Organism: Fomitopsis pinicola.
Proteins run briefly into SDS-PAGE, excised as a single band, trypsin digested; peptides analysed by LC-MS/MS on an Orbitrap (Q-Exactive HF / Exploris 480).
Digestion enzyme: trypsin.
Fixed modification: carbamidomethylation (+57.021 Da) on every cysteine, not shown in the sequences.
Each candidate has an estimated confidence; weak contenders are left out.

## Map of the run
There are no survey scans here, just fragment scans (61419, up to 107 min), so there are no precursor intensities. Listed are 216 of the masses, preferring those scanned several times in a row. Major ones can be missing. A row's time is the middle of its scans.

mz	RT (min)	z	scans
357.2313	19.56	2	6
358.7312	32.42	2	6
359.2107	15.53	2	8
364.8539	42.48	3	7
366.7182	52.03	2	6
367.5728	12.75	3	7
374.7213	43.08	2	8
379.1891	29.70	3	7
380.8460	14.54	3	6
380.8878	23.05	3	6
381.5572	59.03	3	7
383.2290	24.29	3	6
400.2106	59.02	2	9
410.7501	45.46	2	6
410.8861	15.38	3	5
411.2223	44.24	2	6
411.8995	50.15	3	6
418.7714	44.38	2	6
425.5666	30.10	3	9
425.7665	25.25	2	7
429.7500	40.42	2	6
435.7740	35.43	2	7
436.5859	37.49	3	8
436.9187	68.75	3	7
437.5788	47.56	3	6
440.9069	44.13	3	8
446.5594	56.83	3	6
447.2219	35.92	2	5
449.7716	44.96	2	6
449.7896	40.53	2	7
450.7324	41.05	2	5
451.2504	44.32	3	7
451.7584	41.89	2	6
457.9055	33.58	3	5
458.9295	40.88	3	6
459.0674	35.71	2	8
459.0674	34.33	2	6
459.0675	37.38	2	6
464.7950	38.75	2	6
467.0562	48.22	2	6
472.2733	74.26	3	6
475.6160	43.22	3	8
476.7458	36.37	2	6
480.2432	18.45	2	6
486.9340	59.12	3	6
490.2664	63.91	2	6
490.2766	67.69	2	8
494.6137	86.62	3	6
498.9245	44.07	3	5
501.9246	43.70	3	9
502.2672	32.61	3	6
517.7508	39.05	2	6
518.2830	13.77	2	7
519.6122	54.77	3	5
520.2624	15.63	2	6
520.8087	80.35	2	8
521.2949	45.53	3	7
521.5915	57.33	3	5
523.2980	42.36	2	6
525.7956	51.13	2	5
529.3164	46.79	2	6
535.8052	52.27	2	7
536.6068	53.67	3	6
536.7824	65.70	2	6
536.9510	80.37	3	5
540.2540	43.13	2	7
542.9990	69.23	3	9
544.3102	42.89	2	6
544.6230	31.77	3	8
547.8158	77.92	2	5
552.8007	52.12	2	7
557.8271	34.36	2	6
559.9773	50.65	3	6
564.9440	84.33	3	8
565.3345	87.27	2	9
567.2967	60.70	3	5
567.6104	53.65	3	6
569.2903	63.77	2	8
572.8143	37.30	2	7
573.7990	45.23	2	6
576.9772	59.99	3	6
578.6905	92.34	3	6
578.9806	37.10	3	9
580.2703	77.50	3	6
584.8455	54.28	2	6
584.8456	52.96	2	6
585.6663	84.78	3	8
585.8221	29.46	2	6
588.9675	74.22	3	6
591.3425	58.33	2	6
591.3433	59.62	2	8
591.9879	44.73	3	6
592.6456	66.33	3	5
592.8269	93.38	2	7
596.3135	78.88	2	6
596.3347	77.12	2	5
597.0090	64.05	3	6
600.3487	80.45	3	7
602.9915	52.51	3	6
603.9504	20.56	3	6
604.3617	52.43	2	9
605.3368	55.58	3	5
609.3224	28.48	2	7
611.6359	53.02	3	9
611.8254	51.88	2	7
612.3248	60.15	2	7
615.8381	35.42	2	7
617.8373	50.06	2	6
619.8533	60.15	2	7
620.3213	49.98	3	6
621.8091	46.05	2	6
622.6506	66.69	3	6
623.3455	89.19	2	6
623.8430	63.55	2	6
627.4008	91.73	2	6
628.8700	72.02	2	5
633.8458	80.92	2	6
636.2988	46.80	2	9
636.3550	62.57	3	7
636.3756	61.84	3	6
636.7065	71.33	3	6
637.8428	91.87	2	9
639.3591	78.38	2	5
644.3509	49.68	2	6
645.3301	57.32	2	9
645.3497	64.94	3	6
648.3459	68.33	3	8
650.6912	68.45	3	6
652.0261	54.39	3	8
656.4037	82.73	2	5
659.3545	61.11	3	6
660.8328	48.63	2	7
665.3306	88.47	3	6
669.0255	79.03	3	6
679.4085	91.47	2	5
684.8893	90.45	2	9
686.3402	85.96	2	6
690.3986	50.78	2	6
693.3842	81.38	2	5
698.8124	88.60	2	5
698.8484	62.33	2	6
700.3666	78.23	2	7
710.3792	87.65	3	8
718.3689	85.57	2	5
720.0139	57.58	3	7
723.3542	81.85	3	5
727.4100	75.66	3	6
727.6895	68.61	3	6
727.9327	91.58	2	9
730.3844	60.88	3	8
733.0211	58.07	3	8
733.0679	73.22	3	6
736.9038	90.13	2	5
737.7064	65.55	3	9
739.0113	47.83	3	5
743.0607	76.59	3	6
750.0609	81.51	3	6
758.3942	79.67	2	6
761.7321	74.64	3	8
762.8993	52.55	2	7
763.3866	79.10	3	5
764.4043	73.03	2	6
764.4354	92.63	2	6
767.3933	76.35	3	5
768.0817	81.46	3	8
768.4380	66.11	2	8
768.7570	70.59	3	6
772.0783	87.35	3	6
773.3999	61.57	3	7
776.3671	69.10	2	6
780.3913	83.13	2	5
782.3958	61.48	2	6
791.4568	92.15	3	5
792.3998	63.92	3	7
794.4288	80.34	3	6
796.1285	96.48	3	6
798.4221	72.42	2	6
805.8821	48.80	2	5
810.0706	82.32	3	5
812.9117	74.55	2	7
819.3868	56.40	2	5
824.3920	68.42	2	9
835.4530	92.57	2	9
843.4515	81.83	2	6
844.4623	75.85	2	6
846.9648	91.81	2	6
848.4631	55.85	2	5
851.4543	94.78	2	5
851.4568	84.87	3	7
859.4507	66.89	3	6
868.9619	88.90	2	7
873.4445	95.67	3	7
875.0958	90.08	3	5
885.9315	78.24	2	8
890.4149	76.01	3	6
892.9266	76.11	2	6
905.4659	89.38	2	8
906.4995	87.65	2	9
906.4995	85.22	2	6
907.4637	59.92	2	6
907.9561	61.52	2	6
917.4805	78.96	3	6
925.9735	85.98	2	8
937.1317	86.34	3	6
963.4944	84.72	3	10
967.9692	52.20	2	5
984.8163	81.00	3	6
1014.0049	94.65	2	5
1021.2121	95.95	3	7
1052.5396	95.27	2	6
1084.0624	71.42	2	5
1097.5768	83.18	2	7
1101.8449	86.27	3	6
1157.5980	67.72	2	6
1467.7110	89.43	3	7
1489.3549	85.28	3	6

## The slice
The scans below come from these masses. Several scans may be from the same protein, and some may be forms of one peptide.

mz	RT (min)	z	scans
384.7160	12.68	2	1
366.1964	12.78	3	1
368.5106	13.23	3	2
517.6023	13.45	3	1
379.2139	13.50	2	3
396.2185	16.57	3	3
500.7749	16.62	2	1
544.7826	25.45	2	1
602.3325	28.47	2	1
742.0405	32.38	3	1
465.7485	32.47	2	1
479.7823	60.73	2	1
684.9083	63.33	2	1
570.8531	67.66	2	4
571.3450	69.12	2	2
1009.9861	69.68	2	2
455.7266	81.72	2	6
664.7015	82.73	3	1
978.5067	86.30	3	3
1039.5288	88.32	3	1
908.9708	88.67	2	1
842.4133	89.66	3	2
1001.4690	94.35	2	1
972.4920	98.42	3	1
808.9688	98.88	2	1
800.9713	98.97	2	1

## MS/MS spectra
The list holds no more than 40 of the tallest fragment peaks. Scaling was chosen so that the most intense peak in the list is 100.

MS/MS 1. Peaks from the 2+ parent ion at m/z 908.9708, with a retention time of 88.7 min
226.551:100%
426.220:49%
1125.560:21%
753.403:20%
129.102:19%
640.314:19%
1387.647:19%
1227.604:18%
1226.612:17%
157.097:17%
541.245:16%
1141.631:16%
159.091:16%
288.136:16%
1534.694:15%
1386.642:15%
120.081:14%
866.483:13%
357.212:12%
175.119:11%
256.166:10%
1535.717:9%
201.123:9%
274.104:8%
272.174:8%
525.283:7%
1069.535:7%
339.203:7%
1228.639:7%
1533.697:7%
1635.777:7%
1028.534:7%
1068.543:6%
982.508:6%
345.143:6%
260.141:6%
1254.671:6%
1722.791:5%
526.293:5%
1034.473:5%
Assignment: GYDNLILNIQWSQPR
Est. probability: 90%
Alternatives: none found
Matched peaks: 1141.631 = y9; 159.091 = immonium W; 175.119 = y1; 272.174 = y2; 1028.534 = y8; 1254.671 = y10

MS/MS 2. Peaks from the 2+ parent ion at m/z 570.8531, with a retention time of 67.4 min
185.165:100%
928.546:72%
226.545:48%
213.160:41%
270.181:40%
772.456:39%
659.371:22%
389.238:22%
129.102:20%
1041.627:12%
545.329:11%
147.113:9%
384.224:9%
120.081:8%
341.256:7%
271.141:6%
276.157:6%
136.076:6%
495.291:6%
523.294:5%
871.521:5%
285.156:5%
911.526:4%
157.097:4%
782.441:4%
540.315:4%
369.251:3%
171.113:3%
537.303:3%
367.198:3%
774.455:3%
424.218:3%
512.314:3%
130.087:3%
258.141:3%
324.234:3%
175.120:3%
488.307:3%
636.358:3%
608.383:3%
Assignment: VLGVLNGVLEK
Est. probability: 99%
Alternatives: none found
Matched peaks: 185.165 = a2; 928.546 = y9; 213.160 = b2; 270.181 = b3; 772.456 = y7; 659.371 = y6; 389.238 = y3; 129.102 = y1-H2O; 1041.627 = y10; 545.329 = y5; 147.113 = y1; 384.224 = int GVLN; 341.256 = a4; 271.141 = int NGV; 276.157 = y2; 871.521 = y8; 285.156 = int LNG; 911.526 = y9-NH3; 157.097 = int GV; 369.251 = b4; 171.113 = int LG; 512.314 = y10-H2O^2; 130.087 = y1-NH3; 488.307 = y4

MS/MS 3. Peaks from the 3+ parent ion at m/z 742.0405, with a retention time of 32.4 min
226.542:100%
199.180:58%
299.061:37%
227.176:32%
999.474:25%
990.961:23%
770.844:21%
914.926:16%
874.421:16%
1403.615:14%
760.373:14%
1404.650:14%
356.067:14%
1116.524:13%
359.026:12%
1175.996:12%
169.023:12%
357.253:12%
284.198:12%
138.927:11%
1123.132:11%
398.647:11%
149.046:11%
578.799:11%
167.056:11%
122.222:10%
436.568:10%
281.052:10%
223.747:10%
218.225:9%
Assignment: LLGISTVHGNASAENTNNNAAR
Est. probability: 90%
Alternatives: none found
Matched peaks: 199.180 = a2; 227.176 = b2; 999.474 = y20^2; 990.961 = y20-NH3^2; 770.844 = y15^2; 874.421 = y8; 1403.615 = y14; 760.373 = y7; 284.198 = b3

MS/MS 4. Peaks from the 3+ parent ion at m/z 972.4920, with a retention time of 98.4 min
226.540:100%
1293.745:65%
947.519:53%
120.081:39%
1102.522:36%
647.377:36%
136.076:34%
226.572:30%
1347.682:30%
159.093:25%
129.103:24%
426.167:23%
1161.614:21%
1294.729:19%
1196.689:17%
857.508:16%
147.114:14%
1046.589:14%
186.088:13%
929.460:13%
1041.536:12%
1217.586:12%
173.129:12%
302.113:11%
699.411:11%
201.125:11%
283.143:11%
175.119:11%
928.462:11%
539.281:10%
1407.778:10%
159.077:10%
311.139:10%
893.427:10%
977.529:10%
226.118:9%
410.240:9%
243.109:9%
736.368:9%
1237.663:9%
Assignment: NAGPTGSVLMIDANQVWDVPQAIEYVK
Est. probability: 90%
Alternatives: none found
Matched peaks: 947.519 = y8; 136.076 = immonium Y; 1347.682 = y11; 159.093 = immonium W; 129.103 = y1-H2O; 1161.614 = y10; 147.114 = y1; 1046.589 = y9; 186.088 = b2; 929.460 = y16-NH3^2; 1041.536 = b11; 928.462 = b10; 539.281 = int PQAIE; 226.118 = int AGP; 410.240 = int PQAI; 243.109 = b3

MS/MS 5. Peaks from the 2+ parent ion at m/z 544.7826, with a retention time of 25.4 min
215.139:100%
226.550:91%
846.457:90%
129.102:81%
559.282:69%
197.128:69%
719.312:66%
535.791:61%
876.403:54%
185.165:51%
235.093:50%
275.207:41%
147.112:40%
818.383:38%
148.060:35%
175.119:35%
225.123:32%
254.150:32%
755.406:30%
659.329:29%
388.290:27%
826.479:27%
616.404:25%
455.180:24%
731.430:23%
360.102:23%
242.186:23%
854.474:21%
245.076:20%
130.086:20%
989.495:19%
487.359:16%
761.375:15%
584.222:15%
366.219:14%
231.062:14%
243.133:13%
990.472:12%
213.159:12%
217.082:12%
Assignment: VLDERAAVSE
Est. probability: 99%
Alternatives: none found
Matched peaks: 876.403 = y8; 185.165 = a2; 235.093 = y2; 148.060 = y1; 755.406 = b7; 826.479 = a8; 854.474 = b8; 989.495 = y9; 761.375 = y7; 213.159 = b2; 217.082 = y2-H2O

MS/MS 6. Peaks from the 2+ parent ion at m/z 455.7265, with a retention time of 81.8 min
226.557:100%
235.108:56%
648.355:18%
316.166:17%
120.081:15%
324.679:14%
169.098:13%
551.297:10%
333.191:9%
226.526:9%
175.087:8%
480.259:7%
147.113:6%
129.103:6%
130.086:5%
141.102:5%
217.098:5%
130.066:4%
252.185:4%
Assignment: DFPAFWK
Est. probability: 99%
Alternatives: none found
Matched peaks: 235.108 = a2; 648.355 = y5; 316.166 = y2-NH3; 120.081 = immonium F; 324.679 = y5^2; 169.098 = int PA; 551.297 = y4; 333.191 = y2; 480.259 = y3; 147.113 = y1; 129.103 = y1-H2O; 130.086 = y1-NH3; 141.102 = int PA-CO

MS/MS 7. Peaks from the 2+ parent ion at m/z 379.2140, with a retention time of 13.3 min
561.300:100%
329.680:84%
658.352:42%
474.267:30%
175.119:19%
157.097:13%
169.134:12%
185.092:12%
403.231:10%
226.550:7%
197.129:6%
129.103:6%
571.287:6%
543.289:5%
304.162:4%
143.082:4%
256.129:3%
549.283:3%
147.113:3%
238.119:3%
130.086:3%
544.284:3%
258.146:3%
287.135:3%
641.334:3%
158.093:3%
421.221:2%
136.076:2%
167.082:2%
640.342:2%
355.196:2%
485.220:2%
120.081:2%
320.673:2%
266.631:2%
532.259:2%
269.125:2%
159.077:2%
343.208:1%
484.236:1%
Assignment: VPSAVER
Est. probability: 99%
Alternatives: none found
Matched peaks: 561.300 = y5; 329.680 = y6^2; 658.352 = y6; 474.267 = y4; 175.119 = y1; 157.097 = int PS-CO; 169.134 = a2; 185.092 = int PS; 403.231 = y3; 197.129 = b2; 543.289 = y5-H2O; 304.162 = y2; 256.129 = int PSA; 238.119 = int PSA-H2O; 258.146 = int SAV; 287.135 = y2-NH3; 158.093 = y1-NH3; 167.082 = int PS-H2O; 640.342 = y6-H2O; 355.196 = b4; 320.673 = y6-H2O^2; 159.077 = int SA

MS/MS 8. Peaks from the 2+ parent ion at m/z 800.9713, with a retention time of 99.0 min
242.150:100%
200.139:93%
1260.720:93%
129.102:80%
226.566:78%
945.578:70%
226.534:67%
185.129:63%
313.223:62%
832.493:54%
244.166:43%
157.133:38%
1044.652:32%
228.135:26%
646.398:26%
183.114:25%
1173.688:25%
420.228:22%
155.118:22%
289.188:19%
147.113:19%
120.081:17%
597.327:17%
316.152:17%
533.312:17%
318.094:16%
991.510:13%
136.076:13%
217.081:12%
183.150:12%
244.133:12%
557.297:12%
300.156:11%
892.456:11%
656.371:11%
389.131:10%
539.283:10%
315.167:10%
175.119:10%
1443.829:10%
Assignment: LAGVSEVLSVLLMAAK
Est. probability: 99%
Alternatives: none found
Matched peaks: 242.150 = b3; 200.139 = y2-H2O; 1260.720 = y12; 129.102 = y1-H2O; 945.578 = y9; 185.129 = b2; 832.493 = y8; 157.133 = a2; 1044.652 = y10; 228.135 = int AGV; 646.398 = y6; 1173.688 = y11; 420.228 = y4; 289.188 = y3; 147.113 = y1; 316.152 = int VSE; 533.312 = y5; 217.081 = int SE; 557.297 = b6; 656.371 = b7; 539.283 = b6-H2O; 315.167 = int AGVS

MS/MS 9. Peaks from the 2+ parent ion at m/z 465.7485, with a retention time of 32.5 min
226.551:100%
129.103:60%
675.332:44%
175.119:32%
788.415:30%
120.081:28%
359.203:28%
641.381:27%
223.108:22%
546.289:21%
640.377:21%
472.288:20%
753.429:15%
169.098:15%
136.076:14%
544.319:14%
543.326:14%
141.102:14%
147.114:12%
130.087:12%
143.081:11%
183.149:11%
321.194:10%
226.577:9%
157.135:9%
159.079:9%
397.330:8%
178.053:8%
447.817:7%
Assignment: AALEELER
Est. probability: 80%
Alternatives: none found
Matched peaks: 675.332 = y5; 175.119 = y1; 788.415 = y6; 546.289 = y4; 143.081 = b2
Likely also present: IKGEPLNPALPSR/3 at m/z 464.61, with 359.203 = y3; 472.288 = y4; 543.326 = y5; 640.377 = y6

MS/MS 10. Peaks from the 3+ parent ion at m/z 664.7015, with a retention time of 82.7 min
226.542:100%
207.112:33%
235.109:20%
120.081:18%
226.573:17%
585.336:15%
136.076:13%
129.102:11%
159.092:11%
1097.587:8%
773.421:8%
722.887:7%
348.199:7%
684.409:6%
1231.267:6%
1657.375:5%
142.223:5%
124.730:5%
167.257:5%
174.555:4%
Assignment: SFLVTPLHALNDVPEALR
Est. probability: 90%
Alternatives: none found
Matched peaks: 207.112 = a2; 235.109 = b2; 120.081 = immonium F; 585.336 = y5; 1097.587 = y10; 773.421 = y14^2; 722.887 = y13^2; 684.409 = y6

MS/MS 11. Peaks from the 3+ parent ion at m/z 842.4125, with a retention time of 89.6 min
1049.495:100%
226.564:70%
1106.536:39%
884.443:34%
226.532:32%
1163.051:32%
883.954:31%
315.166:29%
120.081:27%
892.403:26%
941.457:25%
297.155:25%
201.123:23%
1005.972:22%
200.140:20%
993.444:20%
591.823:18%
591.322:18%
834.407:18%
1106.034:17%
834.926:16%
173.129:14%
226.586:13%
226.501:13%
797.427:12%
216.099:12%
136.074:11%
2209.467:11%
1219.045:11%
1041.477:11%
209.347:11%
Assignment: VTNISEDVQENDLRDLFGTFGR
Est. probability: 90%
Alternatives: none found
Matched peaks: 1049.495 = y18^2; 1106.536 = y19^2 iso1; 1163.051 = y20^2; 883.954 = y15^2; 315.166 = b3; 120.081 = immonium F; 941.457 = y16^2; 297.155 = b3-H2O; 201.123 = b2; 1005.972 = y17^2; 591.823 = y10^2 iso1; 591.322 = y10^2; 834.407 = y14^2; 1106.034 = y19^2; 173.129 = a2; 797.427 = y7; 216.099 = int TN

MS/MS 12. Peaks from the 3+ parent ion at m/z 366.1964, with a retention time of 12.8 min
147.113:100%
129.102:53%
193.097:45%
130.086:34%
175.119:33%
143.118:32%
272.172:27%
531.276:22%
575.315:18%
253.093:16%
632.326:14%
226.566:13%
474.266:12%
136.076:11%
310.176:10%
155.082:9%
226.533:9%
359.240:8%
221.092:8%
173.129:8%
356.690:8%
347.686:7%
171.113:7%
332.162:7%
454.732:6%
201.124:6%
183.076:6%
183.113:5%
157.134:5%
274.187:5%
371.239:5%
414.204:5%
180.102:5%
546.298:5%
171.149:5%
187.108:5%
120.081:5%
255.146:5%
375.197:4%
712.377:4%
Assignment: AVVDHTVAER
Est. probability: 99%
Alternatives: none found
Matched peaks: 175.119 = y1; 143.118 = a2; 575.315 = y5; 474.266 = y4; 356.690 = y6^2; 347.686 = y6-H2O^2; 171.113 = b2; 454.732 = y8-H2O^2; 414.204 = y7^2; 375.197 = y3; 712.377 = y6

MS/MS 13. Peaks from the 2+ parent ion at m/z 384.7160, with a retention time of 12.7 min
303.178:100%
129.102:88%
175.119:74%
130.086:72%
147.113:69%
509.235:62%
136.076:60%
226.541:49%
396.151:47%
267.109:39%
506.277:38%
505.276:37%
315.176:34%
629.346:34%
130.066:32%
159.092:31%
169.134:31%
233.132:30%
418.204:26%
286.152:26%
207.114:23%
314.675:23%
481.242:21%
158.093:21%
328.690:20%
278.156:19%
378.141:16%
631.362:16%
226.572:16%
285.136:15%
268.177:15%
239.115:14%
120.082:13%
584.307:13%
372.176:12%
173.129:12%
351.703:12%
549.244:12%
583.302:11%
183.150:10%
Assignment: none found

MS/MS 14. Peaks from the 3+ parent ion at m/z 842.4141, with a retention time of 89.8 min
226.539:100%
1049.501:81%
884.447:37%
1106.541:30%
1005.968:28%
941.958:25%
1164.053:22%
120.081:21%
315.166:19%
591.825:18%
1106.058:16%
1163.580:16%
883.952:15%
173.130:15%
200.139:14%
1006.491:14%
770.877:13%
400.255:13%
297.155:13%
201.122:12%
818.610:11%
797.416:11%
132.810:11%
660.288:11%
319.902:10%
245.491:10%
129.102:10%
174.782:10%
The same precursor as scan 11 and at about the same time. Recurring here: that scan's b2, b3, y7, y15^2, y17^2, y18^2 and y19^2.
Assignment: VTNISEDVQENDLRDLFGTFGR
Est. probability: 90%
Alternatives: none found
Matched peaks: 1049.501 = y18^2; 1005.968 = y17^2; 120.081 = immonium F; 315.166 = b3; 1106.058 = y19^2; 883.952 = y15^2; 173.130 = a2; 297.155 = b3-H2O; 201.122 = b2; 797.416 = y7

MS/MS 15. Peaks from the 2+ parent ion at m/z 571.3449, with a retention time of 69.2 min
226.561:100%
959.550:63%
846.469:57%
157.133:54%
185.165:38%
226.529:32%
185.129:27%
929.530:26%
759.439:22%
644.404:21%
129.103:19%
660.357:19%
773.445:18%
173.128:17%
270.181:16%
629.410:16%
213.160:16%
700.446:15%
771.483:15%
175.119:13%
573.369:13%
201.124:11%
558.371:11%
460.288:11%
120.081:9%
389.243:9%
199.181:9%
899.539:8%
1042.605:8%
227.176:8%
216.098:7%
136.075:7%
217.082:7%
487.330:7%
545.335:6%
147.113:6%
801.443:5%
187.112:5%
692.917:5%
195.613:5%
Relative to scan 2, the neutral mass is about 0.98 Da heavier. The peaks in common include that scan's b2, b3, y1, y3 and y5. Shifted by that mass: that scan's y6 to 660.357, y7 to 773.445, y9 to 929.530, y10 to 1042.605.
Assignment: VLGVLN[+0.9840]GVLEK
Est. probability: 99%
Alternatives: none found
Matched peaks: 185.165 = a2; 929.530 = y9; 129.103 = y1-H2O; 660.357 = y6; 773.445 = y7; 270.181 = b3; 213.160 = b2; 389.243 = y3; 1042.605 = y10; 545.335 = y5; 147.113 = y1

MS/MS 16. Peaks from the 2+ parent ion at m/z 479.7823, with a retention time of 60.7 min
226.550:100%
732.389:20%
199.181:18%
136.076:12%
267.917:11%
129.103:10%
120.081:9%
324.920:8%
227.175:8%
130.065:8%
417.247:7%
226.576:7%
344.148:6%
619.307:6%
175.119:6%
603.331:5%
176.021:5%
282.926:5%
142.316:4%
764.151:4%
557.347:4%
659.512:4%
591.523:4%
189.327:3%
Assignment: LLLSDLER
Est. probability: 98%
Alternatives: none found
Matched peaks: 732.389 = y6; 199.181 = a2; 227.175 = b2; 417.247 = y3; 619.307 = y5; 175.119 = y1

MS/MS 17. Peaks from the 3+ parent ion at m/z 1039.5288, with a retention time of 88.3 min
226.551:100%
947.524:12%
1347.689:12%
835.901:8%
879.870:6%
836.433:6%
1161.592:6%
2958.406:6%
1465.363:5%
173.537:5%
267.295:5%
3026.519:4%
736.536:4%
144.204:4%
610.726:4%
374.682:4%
Against scan 4, this peptide measures about 201.11 Da heavier. The peaks in common include scan 4's y8, y10 and y11.
Assignment: GKNAGPTGSVLM[+15.9949]IDANQVWDVPQAIEYVK
Est. probability: 60%
Alternatives: none found
Matched peaks: 947.524 = y8; 1347.689 = y11; 835.901 = b17^2; 836.433 = y14-NH3^2; 1161.592 = y10

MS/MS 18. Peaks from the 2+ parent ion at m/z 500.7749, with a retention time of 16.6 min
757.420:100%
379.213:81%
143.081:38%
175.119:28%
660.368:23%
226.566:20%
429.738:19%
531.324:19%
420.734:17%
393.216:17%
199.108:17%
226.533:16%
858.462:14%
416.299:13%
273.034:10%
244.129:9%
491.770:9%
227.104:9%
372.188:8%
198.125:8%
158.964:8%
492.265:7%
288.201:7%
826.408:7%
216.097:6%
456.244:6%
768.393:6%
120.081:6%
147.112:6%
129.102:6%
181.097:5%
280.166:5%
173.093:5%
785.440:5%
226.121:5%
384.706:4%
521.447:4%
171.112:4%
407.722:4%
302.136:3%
Assignment: AATPEDKIR
Est. probability: 99%
Alternatives: none found
Matched peaks: 757.420 = y6; 379.213 = y6^2; 143.081 = b2; 175.119 = y1; 660.368 = y5; 429.738 = y7^2; 531.324 = y4; 420.734 = y7-H2O^2; 199.108 = int TP; 858.462 = y7; 416.299 = y3; 244.129 = b3; 491.770 = p-H2O^2; 227.104 = int PE; 492.265 = p-NH3^2; 288.201 = y2; 181.097 = int TP-H2O; 173.093 = int AT; 226.121 = b3-H2O; 171.112 = int TP-CO

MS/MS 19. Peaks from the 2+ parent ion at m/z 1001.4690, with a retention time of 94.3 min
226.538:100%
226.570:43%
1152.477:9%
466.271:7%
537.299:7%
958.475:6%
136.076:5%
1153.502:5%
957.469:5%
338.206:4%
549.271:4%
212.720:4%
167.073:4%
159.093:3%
Assignment: [-17.0265]-QLLQAEAIDVCQIDSCR
Est. probability: 90%
Alternatives: none found
Matched peaks: 1152.477 = y9; 466.271 = b4; 537.299 = b5; 338.206 = b3

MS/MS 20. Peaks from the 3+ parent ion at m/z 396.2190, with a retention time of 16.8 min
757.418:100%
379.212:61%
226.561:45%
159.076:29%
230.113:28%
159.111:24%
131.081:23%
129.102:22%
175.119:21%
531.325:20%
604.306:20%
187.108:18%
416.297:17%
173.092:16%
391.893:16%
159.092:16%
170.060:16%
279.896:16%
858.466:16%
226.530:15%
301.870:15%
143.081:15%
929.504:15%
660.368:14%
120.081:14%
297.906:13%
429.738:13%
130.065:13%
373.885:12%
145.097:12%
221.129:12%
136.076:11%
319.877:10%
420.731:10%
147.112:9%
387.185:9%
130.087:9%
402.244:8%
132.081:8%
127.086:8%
Against scan 18, the neutral mass is about 186.10 Da heavier. The peaks in common include that scan's y1, y3, y4, y5, y6, y6^2, y7 and y7^2.
Assignment: VSAATPEDKIR
Est. probability: 99%
Alternatives: none found
Matched peaks: 757.418 = y6; 379.212 = y6^2; 159.076 = int SA; 230.113 = int SAA; 159.111 = a2; 131.081 = int SA-CO; 175.119 = y1; 531.325 = y4; 187.108 = b2; 416.297 = y3; 173.092 = int AT; 858.466 = y7; 143.081 = int AA; 929.504 = y8; 660.368 = y5; 429.738 = y7^2; 145.097 = int AT-CO; 420.731 = y7-H2O^2

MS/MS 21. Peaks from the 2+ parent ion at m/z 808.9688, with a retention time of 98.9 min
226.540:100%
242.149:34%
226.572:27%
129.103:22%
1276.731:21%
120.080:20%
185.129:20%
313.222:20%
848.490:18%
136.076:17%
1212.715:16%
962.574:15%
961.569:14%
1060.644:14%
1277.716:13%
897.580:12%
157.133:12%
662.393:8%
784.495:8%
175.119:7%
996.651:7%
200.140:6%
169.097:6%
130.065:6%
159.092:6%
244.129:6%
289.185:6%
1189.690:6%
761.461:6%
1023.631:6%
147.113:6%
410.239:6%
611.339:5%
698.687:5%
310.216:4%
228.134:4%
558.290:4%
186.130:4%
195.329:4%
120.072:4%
Against scan 8, this peptide measures about 15.99 Da heavier. Shared peaks include scan 8's b2, b3, y1 and y3. Shifted by that mass: scan 8's y6 to 662.393, y8 to 848.490, y9 to 961.569, y10 to 1060.644, y11 to 1189.690.
Assignment: LAGVSEVLSVLLM[+15.9949]AAK
Est. probability: 99%
Alternatives: none found
Matched peaks: 242.149 = b3; 129.103 = y1-H2O; 1276.731 = y12; 185.129 = b2; 848.490 = y8; 1212.715 = y12-CH4SO; 962.574 = y9 iso1; 961.569 = y9; 1060.644 = y10; 897.580 = y9-CH4SO; 157.133 = a2; 662.393 = y6; 784.495 = y8-CH4SO; 996.651 = y10-CH4SO; 200.140 = y2-H2O; 244.129 = int GVS; 289.185 = y3; 1189.690 = y11; 761.461 = y7; 147.113 = y1; 410.239 = b5-H2O; 228.134 = int AGV; 186.130 = b2 iso1

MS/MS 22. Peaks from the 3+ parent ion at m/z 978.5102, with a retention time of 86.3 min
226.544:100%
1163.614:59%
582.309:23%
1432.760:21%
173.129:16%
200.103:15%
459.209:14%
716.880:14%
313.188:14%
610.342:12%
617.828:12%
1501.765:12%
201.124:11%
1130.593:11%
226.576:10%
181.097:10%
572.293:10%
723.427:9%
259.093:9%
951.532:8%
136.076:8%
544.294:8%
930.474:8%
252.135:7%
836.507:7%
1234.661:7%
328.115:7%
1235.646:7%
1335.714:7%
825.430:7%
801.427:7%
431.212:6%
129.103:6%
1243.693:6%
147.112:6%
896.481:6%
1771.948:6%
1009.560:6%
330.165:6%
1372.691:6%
Assignment: no confident match

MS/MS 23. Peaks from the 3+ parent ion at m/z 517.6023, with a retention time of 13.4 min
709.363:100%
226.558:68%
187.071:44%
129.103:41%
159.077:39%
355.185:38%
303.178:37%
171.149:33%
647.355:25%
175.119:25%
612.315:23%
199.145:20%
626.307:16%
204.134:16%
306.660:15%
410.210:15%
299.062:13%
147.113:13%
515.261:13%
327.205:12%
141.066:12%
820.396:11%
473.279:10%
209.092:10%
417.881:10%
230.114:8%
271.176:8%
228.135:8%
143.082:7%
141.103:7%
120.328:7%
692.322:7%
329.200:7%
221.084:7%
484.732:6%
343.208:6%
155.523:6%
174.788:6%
Assignment: DAAPRDPNGPDLKGK
Est. probability: 90%
Alternatives: none found
Matched peaks: 187.071 = b2; 129.103 = y1-H2O; 159.077 = a2; 647.355 = y12^2; 204.134 = y2; 147.113 = y1; 230.114 = a3; 329.200 = y6^2

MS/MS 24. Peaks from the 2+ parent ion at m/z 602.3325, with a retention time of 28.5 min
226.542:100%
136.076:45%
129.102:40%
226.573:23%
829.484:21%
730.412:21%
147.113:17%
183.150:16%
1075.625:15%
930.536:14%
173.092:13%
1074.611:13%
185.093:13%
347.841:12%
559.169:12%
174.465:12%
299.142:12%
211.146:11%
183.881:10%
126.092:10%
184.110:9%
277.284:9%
Assignment: ATTTVGENVALK
Est. probability: 90%
Alternatives: none found
Matched peaks: 129.102 = y1-H2O; 829.484 = y8; 730.412 = y7; 147.113 = y1; 930.536 = y9; 173.092 = b2

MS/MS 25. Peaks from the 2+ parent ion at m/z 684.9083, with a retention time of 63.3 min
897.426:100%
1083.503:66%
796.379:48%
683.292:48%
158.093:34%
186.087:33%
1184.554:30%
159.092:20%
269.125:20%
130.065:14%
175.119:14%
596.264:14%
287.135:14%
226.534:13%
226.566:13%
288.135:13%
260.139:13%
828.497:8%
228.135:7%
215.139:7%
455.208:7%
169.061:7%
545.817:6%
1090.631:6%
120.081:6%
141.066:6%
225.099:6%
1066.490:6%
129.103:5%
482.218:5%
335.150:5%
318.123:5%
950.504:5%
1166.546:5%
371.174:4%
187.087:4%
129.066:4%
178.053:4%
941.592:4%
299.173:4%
Assignment: LNAQLTLLTQPR with an M+1 precursor
Est. probability: 40%
Alternatives: none found
Matched peaks: 158.093 = y1-NH3; 175.119 = y1; 828.497 = y7; 228.135 = b2; 941.592 = y8; 299.173 = b3

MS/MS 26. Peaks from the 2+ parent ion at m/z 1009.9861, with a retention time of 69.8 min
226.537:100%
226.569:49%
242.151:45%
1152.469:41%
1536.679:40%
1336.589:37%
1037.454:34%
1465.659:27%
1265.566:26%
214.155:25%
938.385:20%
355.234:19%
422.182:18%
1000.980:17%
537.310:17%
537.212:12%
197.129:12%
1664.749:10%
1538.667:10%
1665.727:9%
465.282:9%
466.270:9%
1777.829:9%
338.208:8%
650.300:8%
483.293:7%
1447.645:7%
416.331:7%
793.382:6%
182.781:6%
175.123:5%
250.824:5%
Relative to scan 19, this peptide measures about 17.03 Da heavier. Shared peaks include scan 19's y9. Shifted by that mass: scan 19's b3 to 355.234, b4 to 483.293.
Assignment: QLLQAEAIDVCQIDSCR
Est. probability: 99%
Alternatives: none found
Matched peaks: 242.151 = b2; 1152.469 = y9; 1536.679 = y13; 1336.589 = y11; 1037.454 = y8; 1465.659 = y12; 1265.566 = y10; 214.155 = a2; 938.385 = y7; 355.234 = b3; 422.182 = y3; 1000.980 = p-H2O^2; 537.310 = b5-NH3; 537.212 = y4; 1664.749 = y14; 465.282 = b4-H2O; 466.270 = b4-NH3; 1777.829 = y15; 338.208 = b3-NH3; 650.300 = y5; 483.293 = b4; 1447.645 = y12-H2O

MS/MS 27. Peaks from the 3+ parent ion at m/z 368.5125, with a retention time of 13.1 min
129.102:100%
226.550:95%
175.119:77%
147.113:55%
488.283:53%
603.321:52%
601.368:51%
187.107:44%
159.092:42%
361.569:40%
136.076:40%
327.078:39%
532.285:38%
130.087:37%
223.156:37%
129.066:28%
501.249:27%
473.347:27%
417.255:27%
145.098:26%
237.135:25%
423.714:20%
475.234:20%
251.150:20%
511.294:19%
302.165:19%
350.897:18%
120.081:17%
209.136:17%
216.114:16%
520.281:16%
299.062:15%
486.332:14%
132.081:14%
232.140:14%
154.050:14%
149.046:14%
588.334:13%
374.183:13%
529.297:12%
Assignment: AGEGWADGKGR
Est. probability: 99%
Alternatives: none found
Matched peaks: 175.119 = y1; 603.321 = y6; 159.092 = immonium W; 532.285 = y5; 129.066 = b2; 417.255 = y4; 423.714 = y8^2; 302.165 = y6^2; 232.140 = y2

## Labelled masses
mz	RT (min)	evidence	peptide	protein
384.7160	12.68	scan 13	not assigned	-
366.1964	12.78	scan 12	AVVDHTVAER	TIF35
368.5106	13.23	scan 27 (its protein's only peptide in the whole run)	AGEGWADGKGR	Uridylate kinase (S8EB12) (rests on one peptide)
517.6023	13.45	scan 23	DAAPRDPNGPDLKGK	L-fuconate dehydratase (S8DII5)
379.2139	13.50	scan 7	VPSAVER	glutathione transferase (S8EYW8)
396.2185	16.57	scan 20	VSAATPEDKIR	glutathione transferase (S8EYW8)
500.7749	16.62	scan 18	AATPEDKIR	glutathione transferase (S8EYW8)
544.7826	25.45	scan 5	VLDERAAVSE	glutathione transferase (S8EYW8)
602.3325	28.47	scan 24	ATTTVGENVALK	TIF35
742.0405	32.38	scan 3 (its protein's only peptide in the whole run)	LLGISTVHGNASAENTNNNAAR	Inosine/uridine-preferring nucleoside hydrolase (A0A165S376) (rests on one peptide)
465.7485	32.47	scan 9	AALEELER (uncertain)	Dynamitin (S8ECP1), if the peptide is right
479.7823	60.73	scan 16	LLLSDLER	Dynamitin (S8ECP1)
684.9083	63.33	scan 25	LNAQLTLLTQPR with an M+1 precursor (only a guess)	Dynamitin (S8ECP1), if the peptide is right
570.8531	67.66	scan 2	VLGVLNGVLEK	glutathione transferase (S8EYW8)
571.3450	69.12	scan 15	VLGVLN[+0.9840]GVLEK	glutathione transferase (S8EYW8)
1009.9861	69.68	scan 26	QLLQAEAIDVCQIDSCR	L-fuconate dehydratase (S8DII5)
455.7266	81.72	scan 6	DFPAFWK	glutathione transferase (S8EYW8)
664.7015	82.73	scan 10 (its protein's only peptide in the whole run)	SFLVTPLHALNDVPEALR	Mannosyltransferase (S8FEI1) (rests on one peptide)
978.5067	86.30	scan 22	not assigned	-
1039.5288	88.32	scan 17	GKNAGPTGSVLM[+15.9949]IDANQVWDVPQAIEYVK (uncertain)	L-fuconate dehydratase (S8DII5), if the peptide is right
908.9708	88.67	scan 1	GYDNLILNIQWSQPR	TIF35
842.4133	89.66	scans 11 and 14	VTNISEDVQENDLRDLFGTFGR	TIF35
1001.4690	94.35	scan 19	[-17.0265]-QLLQAEAIDVCQIDSCR	L-fuconate dehydratase (S8DII5)
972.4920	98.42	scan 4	NAGPTGSVLMIDANQVWDVPQAIEYVK	L-fuconate dehydratase (S8DII5)
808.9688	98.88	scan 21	LAGVSEVLSVLLM[+15.9949]AAK	L-fuconate dehydratase (S8DII5)
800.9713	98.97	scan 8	LAGVSEVLSVLLMAAK	L-fuconate dehydratase (S8DII5)

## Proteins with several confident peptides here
- Scans 1, 11, 12, 14 and 24: 4 peptides of Eukaryotic translation initiation factor 3 subunit G (TIF35, S8DL42, Fomitopsis schrenkii). These scans cover residues 61-70, 89-100, 215-236 and 276-290 of its 293 residues.
- Scans 2, 5, 6, 7, 15, 18 and 20: 6 peptides of glutathione transferase (FOMPIDRAFT_145952, S8EYW8, Fomitopsis schrenkii). These scans cover residues 91-101, 131-137, 145-155, 194-200 and 214-223 of its 223 residues.
- Scans 4, 8, 19, 21, 23 and 26: 4 peptides of L-fuconate dehydratase (FOMPIDRAFT_1056027, S8DII5, Fomitopsis schrenkii). These scans cover residues 247-288 and 338-370 of its 468 residues. Scan 17 may belong here too.